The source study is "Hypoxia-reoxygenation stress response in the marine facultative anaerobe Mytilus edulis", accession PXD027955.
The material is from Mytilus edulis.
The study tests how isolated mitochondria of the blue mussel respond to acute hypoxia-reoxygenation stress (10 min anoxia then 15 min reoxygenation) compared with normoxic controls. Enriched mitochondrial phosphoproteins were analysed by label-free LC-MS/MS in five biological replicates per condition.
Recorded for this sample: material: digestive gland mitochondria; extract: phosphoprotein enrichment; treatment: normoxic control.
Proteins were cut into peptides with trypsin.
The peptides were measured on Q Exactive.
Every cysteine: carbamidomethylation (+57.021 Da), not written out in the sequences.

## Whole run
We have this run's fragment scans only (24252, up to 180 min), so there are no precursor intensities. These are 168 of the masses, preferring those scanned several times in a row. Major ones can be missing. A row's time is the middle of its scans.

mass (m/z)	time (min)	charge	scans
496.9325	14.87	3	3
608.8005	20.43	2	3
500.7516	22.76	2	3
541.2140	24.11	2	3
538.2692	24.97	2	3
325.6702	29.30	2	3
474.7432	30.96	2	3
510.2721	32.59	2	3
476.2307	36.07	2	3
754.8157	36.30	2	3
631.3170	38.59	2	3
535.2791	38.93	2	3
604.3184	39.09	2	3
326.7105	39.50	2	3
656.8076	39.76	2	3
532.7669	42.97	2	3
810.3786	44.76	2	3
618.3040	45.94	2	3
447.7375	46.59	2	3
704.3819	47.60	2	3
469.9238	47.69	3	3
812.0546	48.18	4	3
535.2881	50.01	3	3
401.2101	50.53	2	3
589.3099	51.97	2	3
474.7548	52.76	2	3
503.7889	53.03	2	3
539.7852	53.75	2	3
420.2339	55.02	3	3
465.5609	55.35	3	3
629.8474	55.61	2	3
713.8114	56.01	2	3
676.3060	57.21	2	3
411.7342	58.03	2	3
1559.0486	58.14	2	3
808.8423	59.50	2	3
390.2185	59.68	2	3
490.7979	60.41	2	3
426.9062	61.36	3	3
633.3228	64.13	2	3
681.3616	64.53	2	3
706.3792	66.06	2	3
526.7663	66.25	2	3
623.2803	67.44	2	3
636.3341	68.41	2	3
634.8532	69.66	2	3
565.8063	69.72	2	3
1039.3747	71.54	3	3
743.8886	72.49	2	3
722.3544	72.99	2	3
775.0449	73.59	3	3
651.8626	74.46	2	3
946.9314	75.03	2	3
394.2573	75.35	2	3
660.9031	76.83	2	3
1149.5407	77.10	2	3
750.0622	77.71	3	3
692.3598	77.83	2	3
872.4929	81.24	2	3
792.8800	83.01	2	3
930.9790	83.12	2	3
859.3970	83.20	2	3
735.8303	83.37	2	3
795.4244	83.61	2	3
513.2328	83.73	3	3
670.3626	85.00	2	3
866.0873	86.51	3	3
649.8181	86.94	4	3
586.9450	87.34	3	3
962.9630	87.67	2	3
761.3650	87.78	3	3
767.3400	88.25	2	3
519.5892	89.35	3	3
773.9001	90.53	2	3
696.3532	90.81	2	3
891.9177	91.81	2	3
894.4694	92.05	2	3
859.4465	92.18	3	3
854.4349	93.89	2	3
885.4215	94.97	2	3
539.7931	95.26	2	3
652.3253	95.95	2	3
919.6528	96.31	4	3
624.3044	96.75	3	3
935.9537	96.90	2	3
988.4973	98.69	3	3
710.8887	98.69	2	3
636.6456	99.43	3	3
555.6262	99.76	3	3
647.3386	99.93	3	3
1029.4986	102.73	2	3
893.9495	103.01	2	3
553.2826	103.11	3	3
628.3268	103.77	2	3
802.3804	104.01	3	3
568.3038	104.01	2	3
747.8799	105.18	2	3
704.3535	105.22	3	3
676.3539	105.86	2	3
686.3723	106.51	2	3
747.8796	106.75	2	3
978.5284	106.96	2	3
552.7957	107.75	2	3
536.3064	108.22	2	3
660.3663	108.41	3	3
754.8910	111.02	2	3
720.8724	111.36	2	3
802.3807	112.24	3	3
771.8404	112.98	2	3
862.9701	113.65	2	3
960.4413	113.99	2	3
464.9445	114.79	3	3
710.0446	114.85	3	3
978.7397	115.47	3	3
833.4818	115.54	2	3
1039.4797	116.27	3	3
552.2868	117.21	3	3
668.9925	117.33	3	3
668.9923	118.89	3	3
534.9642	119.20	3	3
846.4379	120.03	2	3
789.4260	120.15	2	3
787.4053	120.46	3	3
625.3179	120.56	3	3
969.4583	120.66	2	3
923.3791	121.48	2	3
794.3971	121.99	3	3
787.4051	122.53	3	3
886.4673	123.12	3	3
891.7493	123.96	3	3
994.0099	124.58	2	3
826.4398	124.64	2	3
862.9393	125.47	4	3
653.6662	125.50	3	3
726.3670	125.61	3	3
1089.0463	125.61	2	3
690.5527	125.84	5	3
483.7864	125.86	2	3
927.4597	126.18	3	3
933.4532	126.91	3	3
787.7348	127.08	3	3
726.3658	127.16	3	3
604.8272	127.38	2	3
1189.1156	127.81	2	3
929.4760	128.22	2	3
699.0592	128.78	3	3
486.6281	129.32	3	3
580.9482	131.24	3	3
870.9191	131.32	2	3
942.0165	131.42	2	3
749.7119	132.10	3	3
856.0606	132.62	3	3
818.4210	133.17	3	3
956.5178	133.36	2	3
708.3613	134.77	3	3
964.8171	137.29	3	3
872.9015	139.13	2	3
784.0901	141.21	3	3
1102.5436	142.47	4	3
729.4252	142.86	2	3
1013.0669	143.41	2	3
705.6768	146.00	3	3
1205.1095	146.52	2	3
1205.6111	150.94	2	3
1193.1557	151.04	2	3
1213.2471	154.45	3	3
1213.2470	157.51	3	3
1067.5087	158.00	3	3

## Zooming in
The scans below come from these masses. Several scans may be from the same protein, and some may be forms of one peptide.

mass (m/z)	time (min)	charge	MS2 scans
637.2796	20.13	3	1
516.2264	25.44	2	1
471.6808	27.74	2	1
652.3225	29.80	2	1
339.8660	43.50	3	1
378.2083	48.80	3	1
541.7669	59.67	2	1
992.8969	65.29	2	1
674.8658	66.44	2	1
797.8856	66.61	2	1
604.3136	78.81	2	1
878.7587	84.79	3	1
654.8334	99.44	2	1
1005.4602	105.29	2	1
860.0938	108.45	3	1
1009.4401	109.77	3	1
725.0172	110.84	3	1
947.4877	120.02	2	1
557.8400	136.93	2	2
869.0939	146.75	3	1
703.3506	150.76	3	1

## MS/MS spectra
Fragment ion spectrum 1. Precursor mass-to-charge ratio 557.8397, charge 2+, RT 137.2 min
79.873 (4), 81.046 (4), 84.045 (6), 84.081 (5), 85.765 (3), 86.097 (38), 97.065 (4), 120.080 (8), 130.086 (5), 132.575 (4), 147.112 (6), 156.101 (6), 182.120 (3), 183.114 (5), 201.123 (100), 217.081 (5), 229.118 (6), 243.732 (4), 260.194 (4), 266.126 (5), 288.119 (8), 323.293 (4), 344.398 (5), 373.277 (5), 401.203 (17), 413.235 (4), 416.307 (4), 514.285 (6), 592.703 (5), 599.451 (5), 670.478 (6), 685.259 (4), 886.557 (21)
Top hit: DITDALILIK - secure
Protein: Aconitate hydratase, mitochondrial (MEDL_32490, A0A8S3SJQ9)
Matched peaks: y1 = 147.11 | y2 = 260.19 | y3 = 373.28 | y5 = 599.45 | y6 = 670.48 | y8 = 886.56 | b2 = 229.12 | y1-NH3 = 130.09 | a2 = 201.12 | internal TD = 217.08 | internal TDA = 288.12 | internal ITDA = 401.20 | internal DALI = 413.24 | immonium K-NH3 = 84.08 | immonium L/I = 86.10

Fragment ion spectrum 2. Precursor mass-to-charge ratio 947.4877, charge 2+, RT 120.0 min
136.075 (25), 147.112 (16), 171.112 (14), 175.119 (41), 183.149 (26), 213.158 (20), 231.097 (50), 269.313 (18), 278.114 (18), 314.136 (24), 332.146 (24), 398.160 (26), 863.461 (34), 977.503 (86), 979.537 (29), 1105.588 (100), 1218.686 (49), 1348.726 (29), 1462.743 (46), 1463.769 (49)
Top hit: none found

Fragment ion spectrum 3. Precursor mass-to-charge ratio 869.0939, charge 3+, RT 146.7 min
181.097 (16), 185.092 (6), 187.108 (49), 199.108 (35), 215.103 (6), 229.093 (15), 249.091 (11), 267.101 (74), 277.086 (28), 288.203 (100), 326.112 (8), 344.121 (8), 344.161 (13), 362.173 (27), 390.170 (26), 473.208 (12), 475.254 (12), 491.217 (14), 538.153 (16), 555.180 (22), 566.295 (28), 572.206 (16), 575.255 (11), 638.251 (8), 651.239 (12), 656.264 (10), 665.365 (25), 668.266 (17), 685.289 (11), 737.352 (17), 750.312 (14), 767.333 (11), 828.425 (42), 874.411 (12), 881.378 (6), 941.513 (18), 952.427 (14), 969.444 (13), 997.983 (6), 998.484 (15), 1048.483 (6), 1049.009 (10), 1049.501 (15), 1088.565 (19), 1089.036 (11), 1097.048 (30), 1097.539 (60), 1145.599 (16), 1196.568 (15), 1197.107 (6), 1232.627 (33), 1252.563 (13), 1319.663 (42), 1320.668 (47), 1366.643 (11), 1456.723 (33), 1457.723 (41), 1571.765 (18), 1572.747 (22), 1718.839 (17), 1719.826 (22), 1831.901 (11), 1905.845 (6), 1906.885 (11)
Top hit: unknown

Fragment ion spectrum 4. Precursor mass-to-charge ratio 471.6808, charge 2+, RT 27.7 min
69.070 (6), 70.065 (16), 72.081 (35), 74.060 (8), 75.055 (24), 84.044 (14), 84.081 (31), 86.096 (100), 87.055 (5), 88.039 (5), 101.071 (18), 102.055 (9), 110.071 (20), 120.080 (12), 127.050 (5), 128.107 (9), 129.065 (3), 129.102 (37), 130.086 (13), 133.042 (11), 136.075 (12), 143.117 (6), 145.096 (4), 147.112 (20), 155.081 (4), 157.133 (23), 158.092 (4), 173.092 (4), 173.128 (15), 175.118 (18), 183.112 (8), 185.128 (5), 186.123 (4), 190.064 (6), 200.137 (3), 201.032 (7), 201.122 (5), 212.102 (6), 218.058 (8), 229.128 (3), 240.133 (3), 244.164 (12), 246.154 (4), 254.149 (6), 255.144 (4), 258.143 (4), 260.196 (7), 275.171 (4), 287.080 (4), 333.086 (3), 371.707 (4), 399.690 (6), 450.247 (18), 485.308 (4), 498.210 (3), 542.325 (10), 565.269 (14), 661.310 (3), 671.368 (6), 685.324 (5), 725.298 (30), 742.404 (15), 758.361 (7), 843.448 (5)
Top hit: GCCDGFAR - secure
Protein: Tetraspanin (MEDL_59649, A0A8S3UZA6)
Matched peaks: y1 = 175.12 | y2 = 246.15 | y4 = 450.25 | y5 = 565.27 | y6 = 725.30 | b2 = 218.06 | y1-NH3 = 158.09 | y2-NH3 = 229.13 | a2 = 190.06 | immonium D = 88.04 | immonium F = 120.08 | immonium C(cam) = 133.04

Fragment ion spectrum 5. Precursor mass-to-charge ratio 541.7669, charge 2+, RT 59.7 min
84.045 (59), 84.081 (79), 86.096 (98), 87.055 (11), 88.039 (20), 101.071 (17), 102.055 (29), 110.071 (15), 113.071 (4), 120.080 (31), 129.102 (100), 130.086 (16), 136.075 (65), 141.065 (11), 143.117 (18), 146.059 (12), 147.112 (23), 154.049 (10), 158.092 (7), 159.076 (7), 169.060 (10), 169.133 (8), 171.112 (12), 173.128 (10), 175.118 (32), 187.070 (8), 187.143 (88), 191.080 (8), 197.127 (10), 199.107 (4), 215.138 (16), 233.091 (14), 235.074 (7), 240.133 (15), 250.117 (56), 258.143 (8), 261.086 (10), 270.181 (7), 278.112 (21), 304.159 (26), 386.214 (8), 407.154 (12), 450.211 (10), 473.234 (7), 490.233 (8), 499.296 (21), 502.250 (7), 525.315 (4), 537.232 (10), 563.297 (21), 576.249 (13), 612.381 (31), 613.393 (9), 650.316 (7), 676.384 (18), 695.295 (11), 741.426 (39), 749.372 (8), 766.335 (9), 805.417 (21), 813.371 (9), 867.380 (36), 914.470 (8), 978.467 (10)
Top hit: NYEILM[Oxidation]QR - secure
Protein: Uncharacterized protein (MEDL_50208, A0A8S3TVX0)
Matched peaks: y1 = 175.12 | y3 = 450.21 | y4 = 563.30 | y5 = 676.38 | y6 = 805.42 | b2 = 278.11 | b3 = 407.15 | y1-NH3 = 158.09 | y3-CH4SO = 386.21 | y4-CH4SO = 499.30 | y5-CH4SO = 612.38 | y6-CH4SO = 741.43 | b2-NH3 = 261.09 | a1 = 87.06 | a2 = 250.12 | immonium E-H2O = 84.05 | immonium L/I = 86.10 | immonium Q = 101.07 | immonium E = 102.06 | immonium Y = 136.08

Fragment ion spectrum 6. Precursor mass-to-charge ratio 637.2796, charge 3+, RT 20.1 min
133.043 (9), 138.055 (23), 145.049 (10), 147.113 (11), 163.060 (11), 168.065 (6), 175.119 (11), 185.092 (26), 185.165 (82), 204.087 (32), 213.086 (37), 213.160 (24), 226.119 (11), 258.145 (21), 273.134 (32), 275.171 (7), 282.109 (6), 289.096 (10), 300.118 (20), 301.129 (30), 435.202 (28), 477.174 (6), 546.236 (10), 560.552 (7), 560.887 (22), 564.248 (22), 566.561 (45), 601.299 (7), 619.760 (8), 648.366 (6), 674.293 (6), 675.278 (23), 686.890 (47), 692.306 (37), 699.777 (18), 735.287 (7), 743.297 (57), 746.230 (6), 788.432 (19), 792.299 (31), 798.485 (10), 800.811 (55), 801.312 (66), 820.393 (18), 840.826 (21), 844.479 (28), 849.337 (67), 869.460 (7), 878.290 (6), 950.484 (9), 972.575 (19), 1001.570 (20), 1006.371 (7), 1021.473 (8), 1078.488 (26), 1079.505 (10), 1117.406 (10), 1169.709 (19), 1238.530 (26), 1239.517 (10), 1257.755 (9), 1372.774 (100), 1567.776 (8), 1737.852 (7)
Top hit: LVPDSCCGSNKQECQK - secure
Protein: Tetraspanin (MEDL_59649, A0A8S3UZA6)
Matched peaks: y1 = 147.11 | y2 = 275.17 | y3 = 435.20 | y4 = 564.25 | y5 = 692.31 | y6 = 820.39 | y8 = 1021.47 | y9 = 1078.49 | y10 = 1238.53 | y10++ = 619.76 | y11++ = 699.78 | y12++ = 743.30 | y13++ = 800.81 | y14++ = 849.34 | y14+++ = 566.56 | b2 = 213.16 | y2-NH3 = 258.15 | y4-H2O = 546.24 | y5-H2O = 674.29 | y5-NH3 = 675.28 | y13-NH3++ = 792.30 | y14-NH3++ = 840.83 | a2 = 185.17 | internal PD-CO = 185.09 | internal PD = 213.09 | internal PDS-H2O = 282.11 | internal CQ = 289.10 | internal PDS = 300.12 | immonium C(cam) = 133.04 | y13++ iso1 = 801.31

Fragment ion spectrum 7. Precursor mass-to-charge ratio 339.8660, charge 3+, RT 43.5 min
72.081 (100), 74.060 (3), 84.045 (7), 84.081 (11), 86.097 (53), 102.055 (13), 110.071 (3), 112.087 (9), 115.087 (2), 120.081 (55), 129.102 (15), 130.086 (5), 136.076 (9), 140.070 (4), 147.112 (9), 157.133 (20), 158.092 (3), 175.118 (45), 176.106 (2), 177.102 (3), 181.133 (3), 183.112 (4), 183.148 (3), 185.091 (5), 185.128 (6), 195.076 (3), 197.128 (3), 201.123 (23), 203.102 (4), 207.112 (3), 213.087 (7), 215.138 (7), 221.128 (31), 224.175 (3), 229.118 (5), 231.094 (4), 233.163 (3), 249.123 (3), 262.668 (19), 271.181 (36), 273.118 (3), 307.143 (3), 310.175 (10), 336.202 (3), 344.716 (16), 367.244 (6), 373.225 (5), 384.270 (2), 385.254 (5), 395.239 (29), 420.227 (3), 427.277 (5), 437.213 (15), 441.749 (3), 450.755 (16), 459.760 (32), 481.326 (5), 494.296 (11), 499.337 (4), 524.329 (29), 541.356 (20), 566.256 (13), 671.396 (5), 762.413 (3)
Top hit: VETFPLRR - secure
Protein: Proteasome subunit beta (MEDL_14740, A0A8S3QZD1)
Matched peaks: y1 = 175.12 | y4 = 541.36 | y4++ = 271.18 | y5++ = 344.72 | y6++ = 395.24 | y7++ = 459.76 | b2 = 229.12 | y1-NH3 = 158.09 | y3-NH3 = 427.28 | y4-NH3 = 524.33 | y4-NH3++ = 262.67 | y5-NH3 = 671.40 | y5-NH3++ = 336.20 | y7-H2O++ = 450.76 | a2 = 201.12 | internal TF-CO = 221.13 | internal TF = 249.12 | internal PLR = 367.24 | immonium V = 72.08 | immonium T = 74.06 | immonium E-H2O = 84.05 | immonium L/I = 86.10 | immonium E = 102.06 | immonium R-NH3 = 112.09 | immonium F = 120.08

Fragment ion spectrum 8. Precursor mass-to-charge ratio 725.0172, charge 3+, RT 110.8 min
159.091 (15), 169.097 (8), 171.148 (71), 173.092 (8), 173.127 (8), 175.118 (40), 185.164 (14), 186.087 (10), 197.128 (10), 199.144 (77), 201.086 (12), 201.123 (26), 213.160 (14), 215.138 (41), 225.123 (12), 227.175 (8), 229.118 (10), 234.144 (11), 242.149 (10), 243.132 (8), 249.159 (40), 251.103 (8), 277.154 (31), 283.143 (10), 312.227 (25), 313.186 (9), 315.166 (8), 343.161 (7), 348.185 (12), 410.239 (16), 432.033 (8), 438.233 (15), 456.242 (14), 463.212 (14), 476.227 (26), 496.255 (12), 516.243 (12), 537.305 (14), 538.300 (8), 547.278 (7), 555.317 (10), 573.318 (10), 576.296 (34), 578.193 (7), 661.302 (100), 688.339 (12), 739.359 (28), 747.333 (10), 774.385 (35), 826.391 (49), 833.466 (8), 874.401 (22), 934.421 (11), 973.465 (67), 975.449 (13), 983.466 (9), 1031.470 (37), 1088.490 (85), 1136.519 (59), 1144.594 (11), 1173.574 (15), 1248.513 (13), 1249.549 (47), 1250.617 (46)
Top hit: EIGGVVLANACGPCIGQWDR as its M+1 isotope - secure
Protein: Aconitate hydratase, mitochondrial (MEDL_32490, A0A8S3SJQ9)
Matched peaks: y1 = 175.12 | y3 = 476.23 | y5 = 661.30 | y6 = 774.39 | y7 = 934.42 | y8 = 1031.47 | y8++ = 516.24 | y9 = 1088.49 | y10 = 1248.51 | b2 = 243.13 | b5 = 456.24 | b6 = 555.32 | b2-H2O = 225.12 | b5-H2O = 438.23 | b6-H2O = 537.31 | a2 = 215.14 | internal VVL = 312.23 | internal GGVV = 313.19 | immonium W = 159.09

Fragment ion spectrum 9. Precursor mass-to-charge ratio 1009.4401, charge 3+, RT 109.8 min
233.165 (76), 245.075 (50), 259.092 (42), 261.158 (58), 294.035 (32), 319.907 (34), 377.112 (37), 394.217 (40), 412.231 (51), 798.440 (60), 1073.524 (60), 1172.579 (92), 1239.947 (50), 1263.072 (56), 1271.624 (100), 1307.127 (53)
Top hit: LFCSEELEEEEDEDVVM[Oxidation]QCLIQHK as its M+1 isotope - uncertain
Protein: GLG1 (MEDL_68491, A0A8S3VGQ8), if the peptide is right
Matched peaks: y3 = 412.23 | y6 = 798.44 | y8 = 1073.52 | y9 = 1172.58 | b2 = 261.16 | y3-H2O = 394.22 | a2 = 233.17 | internal ED = 245.08 | internal EE = 259.09 | internal CSE = 377.11

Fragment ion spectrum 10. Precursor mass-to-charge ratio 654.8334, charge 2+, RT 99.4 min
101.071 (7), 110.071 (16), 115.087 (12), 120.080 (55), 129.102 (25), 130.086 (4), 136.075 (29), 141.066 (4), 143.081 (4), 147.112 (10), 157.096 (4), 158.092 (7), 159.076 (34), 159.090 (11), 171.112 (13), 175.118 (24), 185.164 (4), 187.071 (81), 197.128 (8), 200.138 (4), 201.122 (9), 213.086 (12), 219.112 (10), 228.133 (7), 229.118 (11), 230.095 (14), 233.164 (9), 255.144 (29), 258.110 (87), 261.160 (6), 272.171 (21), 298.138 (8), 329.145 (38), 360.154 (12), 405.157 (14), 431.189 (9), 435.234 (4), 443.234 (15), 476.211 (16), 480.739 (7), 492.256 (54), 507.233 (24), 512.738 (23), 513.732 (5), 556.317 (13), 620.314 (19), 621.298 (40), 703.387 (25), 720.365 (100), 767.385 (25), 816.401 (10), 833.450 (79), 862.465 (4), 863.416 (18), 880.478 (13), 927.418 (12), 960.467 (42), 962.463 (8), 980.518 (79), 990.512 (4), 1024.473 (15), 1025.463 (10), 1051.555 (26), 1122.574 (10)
Top hit: DAAAFIVEGYPR - secure
Protein: Adk (MEDL_29459, A0A8S3S612)
Matched peaks: y1 = 175.12 | y2 = 272.17 | y3 = 435.23 | y4 = 492.26 | y5 = 621.30 | y6 = 720.37 | y7 = 833.45 | y8 = 980.52 | y9 = 1051.56 | b2 = 187.07 | b3 = 258.11 | b4 = 329.15 | b5 = 476.21 | y1-NH3 = 158.09 | y2-NH3 = 255.14 | a2 = 159.08 | internal AA-CO = 115.09 | internal AA = 143.08 | internal VE-CO = 201.12 | internal AF = 219.11 | internal VE = 229.12 | internal FI-CO = 233.16 | internal FI = 261.16 | immonium F = 120.08 | immonium Y = 136.08

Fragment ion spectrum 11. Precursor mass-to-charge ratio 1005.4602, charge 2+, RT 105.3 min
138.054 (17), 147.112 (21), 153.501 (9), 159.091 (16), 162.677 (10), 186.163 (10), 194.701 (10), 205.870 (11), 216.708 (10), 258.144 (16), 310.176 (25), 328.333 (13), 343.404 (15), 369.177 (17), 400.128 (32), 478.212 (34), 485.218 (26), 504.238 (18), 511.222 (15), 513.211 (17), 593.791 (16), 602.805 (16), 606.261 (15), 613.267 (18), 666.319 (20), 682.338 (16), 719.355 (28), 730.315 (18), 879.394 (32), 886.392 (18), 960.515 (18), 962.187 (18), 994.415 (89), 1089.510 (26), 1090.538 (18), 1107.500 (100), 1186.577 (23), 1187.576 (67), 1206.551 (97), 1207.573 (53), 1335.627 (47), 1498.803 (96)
Top hit: IADNNFEVIDCLQSDEK - secure
Protein: GLG1 (MEDL_68491, A0A8S3VGQ8)
Matched peaks: y1 = 147.11 | y4 = 478.21 | y6 = 719.36 | y7 = 879.39 | y8 = 994.42 | y9 = 1107.50 | y10 = 1206.55 | y11 = 1335.63 | y2-H2O = 258.14 | b5-NH3 = 511.22 | b8-NH3 = 886.39

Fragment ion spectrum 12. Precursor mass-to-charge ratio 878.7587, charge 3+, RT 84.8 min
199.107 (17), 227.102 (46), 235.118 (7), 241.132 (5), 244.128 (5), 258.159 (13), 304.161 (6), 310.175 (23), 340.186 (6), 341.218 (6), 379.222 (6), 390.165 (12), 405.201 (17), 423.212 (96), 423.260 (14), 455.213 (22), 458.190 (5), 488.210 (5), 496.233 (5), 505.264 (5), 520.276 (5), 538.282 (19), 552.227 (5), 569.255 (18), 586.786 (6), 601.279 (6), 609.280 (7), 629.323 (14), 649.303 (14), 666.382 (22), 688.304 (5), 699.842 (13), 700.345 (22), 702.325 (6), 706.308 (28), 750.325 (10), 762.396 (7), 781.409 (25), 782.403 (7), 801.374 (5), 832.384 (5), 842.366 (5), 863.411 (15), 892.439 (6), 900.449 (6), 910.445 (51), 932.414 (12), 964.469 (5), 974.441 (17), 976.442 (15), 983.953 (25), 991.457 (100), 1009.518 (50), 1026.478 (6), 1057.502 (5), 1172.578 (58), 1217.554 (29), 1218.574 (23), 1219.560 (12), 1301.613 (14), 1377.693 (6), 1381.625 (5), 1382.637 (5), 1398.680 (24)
Top hit: no confident match

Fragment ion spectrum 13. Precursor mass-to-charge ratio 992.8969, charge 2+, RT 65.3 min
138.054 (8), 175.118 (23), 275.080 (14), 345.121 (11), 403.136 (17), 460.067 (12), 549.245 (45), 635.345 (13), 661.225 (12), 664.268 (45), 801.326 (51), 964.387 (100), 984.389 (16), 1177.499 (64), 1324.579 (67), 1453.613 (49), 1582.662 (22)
Top hit: NCQEEFNVYHDCVDR - secure
Protein: NADH dehydrogenase [ubiquinone] 1 alpha subcomplex subunit 8 (MEDL_1423, A0A8S3PQ71)
Matched peaks: y1 = 175.12 | y4 = 549.25 | y5 = 664.27 | y6 = 801.33 | y7 = 964.39 | y9 = 1177.50 | y10 = 1324.58 | y11 = 1453.61 | y12 = 1582.66 | b2 = 275.08 | b3 = 403.14 | b5 = 661.23 | precursor-NH3++ = 984.39

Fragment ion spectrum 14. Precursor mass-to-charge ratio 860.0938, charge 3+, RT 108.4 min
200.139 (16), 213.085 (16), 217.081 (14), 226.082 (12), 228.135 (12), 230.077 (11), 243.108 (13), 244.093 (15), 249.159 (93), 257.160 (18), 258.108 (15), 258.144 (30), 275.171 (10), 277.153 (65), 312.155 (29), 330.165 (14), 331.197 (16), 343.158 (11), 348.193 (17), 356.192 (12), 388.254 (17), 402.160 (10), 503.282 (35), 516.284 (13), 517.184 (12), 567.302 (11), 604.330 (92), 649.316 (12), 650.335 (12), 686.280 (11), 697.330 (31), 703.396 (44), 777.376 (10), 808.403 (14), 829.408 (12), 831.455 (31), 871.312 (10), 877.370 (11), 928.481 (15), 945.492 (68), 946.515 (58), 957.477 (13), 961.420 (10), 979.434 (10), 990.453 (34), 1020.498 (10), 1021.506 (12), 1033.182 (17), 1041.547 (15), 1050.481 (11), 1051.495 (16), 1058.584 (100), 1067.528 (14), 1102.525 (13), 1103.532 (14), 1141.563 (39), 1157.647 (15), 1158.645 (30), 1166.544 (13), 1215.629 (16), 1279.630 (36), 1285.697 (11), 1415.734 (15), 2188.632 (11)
Top hit: YLASVDTDNANEQVLNQVTDLQK - secure
Protein: Uncharacterized protein (MEDL_55050, A0A8S3UAU5)
Matched peaks: y2 = 275.17 | y3 = 388.25 | y4 = 503.28 | y5 = 604.33 | y6 = 703.40 | y7 = 831.46 | y8 = 945.49 | y9 = 1058.58 | y10 = 1157.65 | y11 = 1285.70 | b2 = 277.15 | b3 = 348.19 | b6 = 649.32 | b9 = 979.43 | b10 = 1050.48 | y2-H2O = 257.16 | y2-NH3 = 258.14 | y8-NH3 = 928.48 | y9-NH3 = 1041.55 | b5-H2O = 516.28 | b9-H2O = 961.42 | a2 = 249.16 | internal QV-CO = 200.14 | internal DT = 217.08 | internal NE-H2O = 226.08 | internal QV = 228.14 | internal DN = 230.08 | internal NQ = 243.11 | internal NE = 244.09 | internal EQ = 258.11 | internal TDL-H2O = 312.16 | internal TDL = 330.17 | internal LNQ = 356.19 | internal TDNA = 402.16

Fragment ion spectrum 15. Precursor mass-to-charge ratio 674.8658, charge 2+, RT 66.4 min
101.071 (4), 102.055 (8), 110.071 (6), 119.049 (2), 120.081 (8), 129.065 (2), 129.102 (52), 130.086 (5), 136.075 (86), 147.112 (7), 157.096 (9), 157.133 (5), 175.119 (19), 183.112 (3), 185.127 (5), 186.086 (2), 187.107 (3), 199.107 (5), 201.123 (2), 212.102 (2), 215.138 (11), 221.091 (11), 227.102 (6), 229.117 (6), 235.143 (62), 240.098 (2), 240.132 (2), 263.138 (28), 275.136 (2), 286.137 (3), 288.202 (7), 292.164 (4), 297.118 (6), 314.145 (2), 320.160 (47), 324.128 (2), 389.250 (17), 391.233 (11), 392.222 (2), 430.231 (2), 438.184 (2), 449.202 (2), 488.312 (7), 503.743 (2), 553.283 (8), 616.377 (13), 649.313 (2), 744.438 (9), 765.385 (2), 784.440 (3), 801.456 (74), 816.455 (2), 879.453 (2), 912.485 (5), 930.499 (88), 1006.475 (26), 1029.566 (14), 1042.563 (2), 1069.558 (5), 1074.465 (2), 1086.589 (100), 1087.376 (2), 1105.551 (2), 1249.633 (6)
Top hit: VYGVEGQQVTLR - secure
Protein: receptor protein-tyrosine kinase (MEDL_3471, A0A8S3PYB7)
Matched peaks: y1 = 175.12 | y2 = 288.20 | y3 = 389.25 | y5 = 616.38 | y6 = 744.44 | y7 = 801.46 | y8 = 930.50 | y9 = 1029.57 | y10 = 1086.59 | b2 = 263.14 | b3 = 320.16 | y8-H2O = 912.49 | y10-NH3 = 1069.56 | a2 = 235.14 | a3 = 292.16 | internal GV-CO = 129.10 | internal GV = 157.10 | internal VT-H2O = 183.11 | internal GQ = 186.09 | internal VT = 201.12 | internal TL = 215.14 | internal YG = 221.09 | internal VE = 229.12 | internal GVE = 286.14 | internal GQQ = 314.15 | internal YGVE = 449.20 | immonium Q = 101.07 | immonium E = 102.06 | immonium Y = 136.08

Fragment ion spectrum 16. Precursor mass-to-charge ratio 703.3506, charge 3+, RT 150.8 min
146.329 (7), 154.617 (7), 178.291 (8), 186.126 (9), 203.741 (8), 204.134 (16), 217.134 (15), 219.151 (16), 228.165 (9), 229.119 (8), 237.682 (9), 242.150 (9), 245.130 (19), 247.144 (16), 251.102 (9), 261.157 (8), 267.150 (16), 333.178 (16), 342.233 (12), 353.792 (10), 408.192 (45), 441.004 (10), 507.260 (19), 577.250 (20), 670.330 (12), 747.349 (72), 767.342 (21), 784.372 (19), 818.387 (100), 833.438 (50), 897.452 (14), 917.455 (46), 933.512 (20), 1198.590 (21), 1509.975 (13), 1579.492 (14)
Top hit: FFPFYVYNIVAGLDEEGK - probable
Protein: Proteasome subunit beta (MEDL_14740, A0A8S3QZD1)
Matched peaks: y2 = 204.13 | y3 = 333.18 | y5 = 577.25 | y7 = 747.35 | y8 = 818.39 | y9 = 917.46 | y10-NH3++ = 507.26 | a2 = 267.15 | internal FP-CO = 217.13 | internal LD = 229.12 | internal AGL = 242.15 | internal FP = 245.13 | internal PFY = 408.19

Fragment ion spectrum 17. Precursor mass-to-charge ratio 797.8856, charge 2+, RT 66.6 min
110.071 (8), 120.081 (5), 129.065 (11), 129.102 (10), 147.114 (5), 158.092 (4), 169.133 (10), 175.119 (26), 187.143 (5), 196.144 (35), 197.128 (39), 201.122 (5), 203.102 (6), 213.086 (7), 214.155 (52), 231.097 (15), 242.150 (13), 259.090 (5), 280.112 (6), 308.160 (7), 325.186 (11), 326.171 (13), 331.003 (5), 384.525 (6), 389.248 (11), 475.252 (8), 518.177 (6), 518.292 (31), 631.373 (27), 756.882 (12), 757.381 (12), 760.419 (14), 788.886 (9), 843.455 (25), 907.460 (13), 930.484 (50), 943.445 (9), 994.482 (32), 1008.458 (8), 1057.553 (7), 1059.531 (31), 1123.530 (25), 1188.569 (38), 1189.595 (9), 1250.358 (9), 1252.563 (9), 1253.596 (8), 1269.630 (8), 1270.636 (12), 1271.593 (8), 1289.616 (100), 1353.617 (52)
Top hit: QITEESM[Oxidation]EIETIR - secure
Protein: Uncharacterized protein (MEDL_55050, A0A8S3UAU5)
Matched peaks: y1 = 175.12 | y3 = 389.25 | y4 = 518.29 | y5 = 631.37 | y6 = 760.42 | y7 = 907.46 | y8 = 994.48 | y9 = 1123.53 | y10 = 1252.56 | y11 = 1353.62 | b2 = 242.15 | y1-NH3 = 158.09 | y7-CH4SO = 843.46 | y8-CH4SO = 930.48 | y9-CH4SO = 1059.53 | y10-CH4SO = 1188.57 | y11-CH4SO = 1289.62 | b3-H2O = 325.19 | b3-NH3 = 326.17 | a2 = 214.16 | precursor-H2O++ = 788.89

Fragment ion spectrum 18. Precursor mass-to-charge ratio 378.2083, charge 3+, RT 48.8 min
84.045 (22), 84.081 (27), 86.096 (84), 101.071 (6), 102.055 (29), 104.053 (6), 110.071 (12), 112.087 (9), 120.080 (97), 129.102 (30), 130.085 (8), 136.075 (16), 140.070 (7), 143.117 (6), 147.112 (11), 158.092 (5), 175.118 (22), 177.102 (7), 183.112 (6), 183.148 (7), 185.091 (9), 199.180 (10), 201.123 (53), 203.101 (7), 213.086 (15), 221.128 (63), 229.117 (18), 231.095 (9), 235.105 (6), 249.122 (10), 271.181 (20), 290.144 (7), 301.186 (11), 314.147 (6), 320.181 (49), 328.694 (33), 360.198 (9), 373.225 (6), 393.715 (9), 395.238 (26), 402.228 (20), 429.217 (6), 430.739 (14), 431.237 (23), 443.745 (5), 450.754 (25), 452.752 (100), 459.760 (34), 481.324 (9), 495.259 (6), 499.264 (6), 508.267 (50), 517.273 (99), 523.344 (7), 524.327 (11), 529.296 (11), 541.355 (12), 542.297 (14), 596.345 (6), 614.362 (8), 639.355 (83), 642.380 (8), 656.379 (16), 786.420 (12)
Against scan 7, the neutral mass is about 115.03 Da heavier. Shared peaks include that scan's b2. Moved by the same mass, divided by the ion's charge: scan 7's y1 to 290.14 (y2 here), y4 to 656.38 (y5 here), y4++ to 328.69 (y5++ here), y5++ to 402.23 (y6++ here), y6++ to 452.75 (y7++ here).
Top hit: VETFPLRRD - secure
Protein: Proteasome subunit beta (MEDL_14740, A0A8S3QZD1)
Matched peaks: y2 = 290.14 | y5 = 656.38 | y5++ = 328.69 | y6++ = 402.23 | y7++ = 452.75 | y8++ = 517.27 | b2 = 229.12 | y3-NH3 = 429.22 | y4-NH3 = 542.30 | y5-NH3 = 639.36 | y5-NH3++ = 320.18 | y6-NH3 = 786.42 | y6-NH3++ = 393.72 | y7-H2O++ = 443.75 | y8-H2O++ = 508.27 | a2 = 201.12 | internal ET-CO = 203.10 | internal ET-H2O = 213.09 | internal TF-CO = 221.13 | internal ET = 231.10 | internal TF = 249.12 | internal PLRR = 523.34 | immonium E-H2O = 84.05 | immonium L/I = 86.10 | immonium E = 102.06 | immonium R-NH3 = 112.09 | immonium F = 120.08

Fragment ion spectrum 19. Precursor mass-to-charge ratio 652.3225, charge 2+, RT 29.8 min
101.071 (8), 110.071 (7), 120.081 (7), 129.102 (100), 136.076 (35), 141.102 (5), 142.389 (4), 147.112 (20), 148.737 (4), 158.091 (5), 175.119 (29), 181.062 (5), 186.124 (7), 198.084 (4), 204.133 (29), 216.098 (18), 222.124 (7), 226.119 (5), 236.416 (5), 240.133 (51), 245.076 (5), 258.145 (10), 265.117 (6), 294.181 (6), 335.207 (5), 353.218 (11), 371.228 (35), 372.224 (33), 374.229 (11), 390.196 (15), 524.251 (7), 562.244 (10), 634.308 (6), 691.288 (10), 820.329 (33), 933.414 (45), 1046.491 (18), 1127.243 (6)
Top hit: EKIIEEGDADGK - secure
Protein: NCAM (MEDL_59766, A0A8S3V2J9)
Matched peaks: y1 = 147.11 | y2 = 204.13 | y4 = 390.20 | y6 = 562.24 | y7 = 691.29 | y8 = 820.33 | y9 = 933.41 | y10 = 1046.49 | b2 = 258.15 | b3 = 371.23 | y1-H2O = 129.10 | y2-H2O = 186.12 | b2-H2O = 240.13 | b3-H2O = 353.22

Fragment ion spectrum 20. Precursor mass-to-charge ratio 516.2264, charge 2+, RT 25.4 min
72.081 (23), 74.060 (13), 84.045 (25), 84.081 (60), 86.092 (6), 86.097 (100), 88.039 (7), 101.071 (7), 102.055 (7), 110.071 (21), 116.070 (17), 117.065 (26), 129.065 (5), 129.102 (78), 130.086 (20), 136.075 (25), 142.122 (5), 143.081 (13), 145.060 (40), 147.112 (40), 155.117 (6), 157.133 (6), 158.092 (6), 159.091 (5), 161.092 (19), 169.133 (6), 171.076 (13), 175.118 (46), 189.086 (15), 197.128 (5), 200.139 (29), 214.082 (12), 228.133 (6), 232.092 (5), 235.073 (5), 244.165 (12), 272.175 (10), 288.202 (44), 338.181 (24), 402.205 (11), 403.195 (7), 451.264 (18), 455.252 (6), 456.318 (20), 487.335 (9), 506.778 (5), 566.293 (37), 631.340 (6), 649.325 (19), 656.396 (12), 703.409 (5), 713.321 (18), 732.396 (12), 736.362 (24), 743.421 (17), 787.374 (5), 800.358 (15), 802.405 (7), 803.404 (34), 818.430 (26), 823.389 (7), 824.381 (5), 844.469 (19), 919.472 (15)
Top hit: SGSSM[Oxidation]DIYR - secure
Protein: NADH dehydrogenase [ubiquinone] 1 alpha subcomplex subunit 8 (MEDL_1423, A0A8S3PQ71)
Matched peaks: y1 = 175.12 | y2 = 338.18 | y3 = 451.26 | y4 = 566.29 | y5 = 713.32 | y6 = 800.36 | b2 = 145.06 | b3 = 232.09 | y1-NH3 = 158.09 | y5-CH4SO = 649.33 | y6-CH4SO = 736.36 | y7-CH4SO = 823.39 | b3-H2O = 214.08 | a2 = 117.07 | immonium L/I = 86.10 | immonium D = 88.04 | immonium Y = 136.08

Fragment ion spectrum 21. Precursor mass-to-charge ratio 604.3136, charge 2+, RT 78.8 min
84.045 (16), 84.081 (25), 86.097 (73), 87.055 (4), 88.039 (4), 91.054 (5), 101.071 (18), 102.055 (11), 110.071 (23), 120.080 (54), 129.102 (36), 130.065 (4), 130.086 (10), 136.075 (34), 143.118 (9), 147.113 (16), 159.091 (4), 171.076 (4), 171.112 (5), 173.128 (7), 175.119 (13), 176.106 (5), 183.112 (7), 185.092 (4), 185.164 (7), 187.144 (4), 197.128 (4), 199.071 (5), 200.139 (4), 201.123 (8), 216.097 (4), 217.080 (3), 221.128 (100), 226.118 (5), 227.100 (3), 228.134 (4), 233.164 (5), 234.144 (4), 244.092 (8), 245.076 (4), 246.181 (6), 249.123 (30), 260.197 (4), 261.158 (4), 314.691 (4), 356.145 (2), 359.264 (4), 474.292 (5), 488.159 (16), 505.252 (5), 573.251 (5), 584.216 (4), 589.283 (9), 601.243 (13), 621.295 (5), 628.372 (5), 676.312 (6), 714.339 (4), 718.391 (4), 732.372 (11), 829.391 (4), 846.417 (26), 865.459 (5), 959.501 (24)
Top hit: TFINEEDIVK - secure
Protein: AP-3 complex subunit beta (MEDL_63553, A0A8S3V666)
Matched peaks: y1 = 147.11 | y2 = 246.18 | y3 = 359.26 | y4 = 474.29 | y6 = 732.37 | y7 = 846.42 | y8 = 959.50 | b2 = 249.12 | y1-H2O = 129.10 | y1-NH3 = 130.09 | y7-NH3 = 829.39 | a2 = 221.13 | internal IN-CO = 200.14 | internal NE-CO = 216.10 | internal ED-CO = 217.08 | internal IN = 228.13 | internal FI-CO = 233.16 | internal NE = 244.09 | internal ED = 245.08 | internal FI = 261.16 | internal NEED = 488.16 | immonium E-H2O = 84.05 | immonium K-NH3 = 84.08 | immonium L/I = 86.10 | immonium N = 87.06 | immonium D = 88.04 | immonium E = 102.06 | immonium F = 120.08

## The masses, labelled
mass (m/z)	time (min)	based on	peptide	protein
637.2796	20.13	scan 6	LVPDSCCGSNKQECQK	Tetraspanin (A0A8S3UZA6)
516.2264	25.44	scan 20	SGSSM[Oxidation]DIYR	NADH dehydrogenase [ubiquinone] 1 alpha subcomplex subunit 8 (A0A8S3PQ71)
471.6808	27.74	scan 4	GCCDGFAR	Tetraspanin (A0A8S3UZA6)
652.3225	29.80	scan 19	EKIIEEGDADGK	NCAM (A0A8S3V2J9)
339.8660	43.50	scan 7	VETFPLRR	Proteasome subunit beta (A0A8S3QZD1)
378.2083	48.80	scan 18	VETFPLRRD	Proteasome subunit beta (A0A8S3QZD1)
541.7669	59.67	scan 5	NYEILM[Oxidation]QR	Uncharacterized protein (A0A8S3TVX0)
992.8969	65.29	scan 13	NCQEEFNVYHDCVDR	NADH dehydrogenase [ubiquinone] 1 alpha subcomplex subunit 8 (A0A8S3PQ71)
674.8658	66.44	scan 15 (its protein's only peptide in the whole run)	VYGVEGQQVTLR	receptor protein-tyrosine kinase (A0A8S3PYB7) (rests on one peptide)
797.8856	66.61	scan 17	QITEESM[Oxidation]EIETIR	Uncharacterized protein (A0A8S3UAU5)
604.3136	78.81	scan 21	TFINEEDIVK	AP-3 complex subunit beta (A0A8S3V666)
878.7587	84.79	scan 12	no label	-
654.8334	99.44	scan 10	DAAAFIVEGYPR	Adk (A0A8S3S612)
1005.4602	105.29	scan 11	IADNNFEVIDCLQSDEK	GLG1 (A0A8S3VGQ8)
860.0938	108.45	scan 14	YLASVDTDNANEQVLNQVTDLQK	Uncharacterized protein (A0A8S3UAU5)
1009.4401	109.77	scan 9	LFCSEELEEEEDEDVVM[Oxidation]QCLIQHK as its M+1 isotope (uncertain)	GLG1 (A0A8S3VGQ8), if the peptide is right
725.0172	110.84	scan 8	EIGGVVLANACGPCIGQWDR as its M+1 isotope	Aconitate hydratase, mitochondrial (A0A8S3SJQ9)
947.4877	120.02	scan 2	no label	-
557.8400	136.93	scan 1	DITDALILIK	Aconitate hydratase, mitochondrial (A0A8S3SJQ9)
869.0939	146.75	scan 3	no label	-
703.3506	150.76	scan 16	FFPFYVYNIVAGLDEEGK	Proteasome subunit beta (A0A8S3QZD1)

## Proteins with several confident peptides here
- Scans 1 and 8: 2 peptides of Aconitate hydratase, mitochondrial (MEDL_32490, A0A8S3SJQ9). These scans cover residues 365-384 and 505-514 of its 707 residues.
- Scans 4 and 6: 2 peptides of Tetraspanin (MEDL_59649, A0A8S3UZA6). These scans cover residues 2-9 and 175-190 of its 254 residues.
- Scans 7, 16 and 18: 3 peptides of Proteasome subunit beta (MEDL_14740, A0A8S3QZD1). These scans cover residues 121-138 and 225-233 of its 233 residues.
- Scans 13 and 20: 2 peptides of NADH dehydrogenase [ubiquinone] 1 alpha subcomplex subunit 8 (MEDL_1423, A0A8S3PQ71). These scans cover residues 79-102 of its 175 residues.
- Scans 14 and 17: 2 peptides of Uncharacterized protein (MEDL_55050, A0A8S3UAU5). These scans cover residues 115-137 and 156-168 of its 395 residues.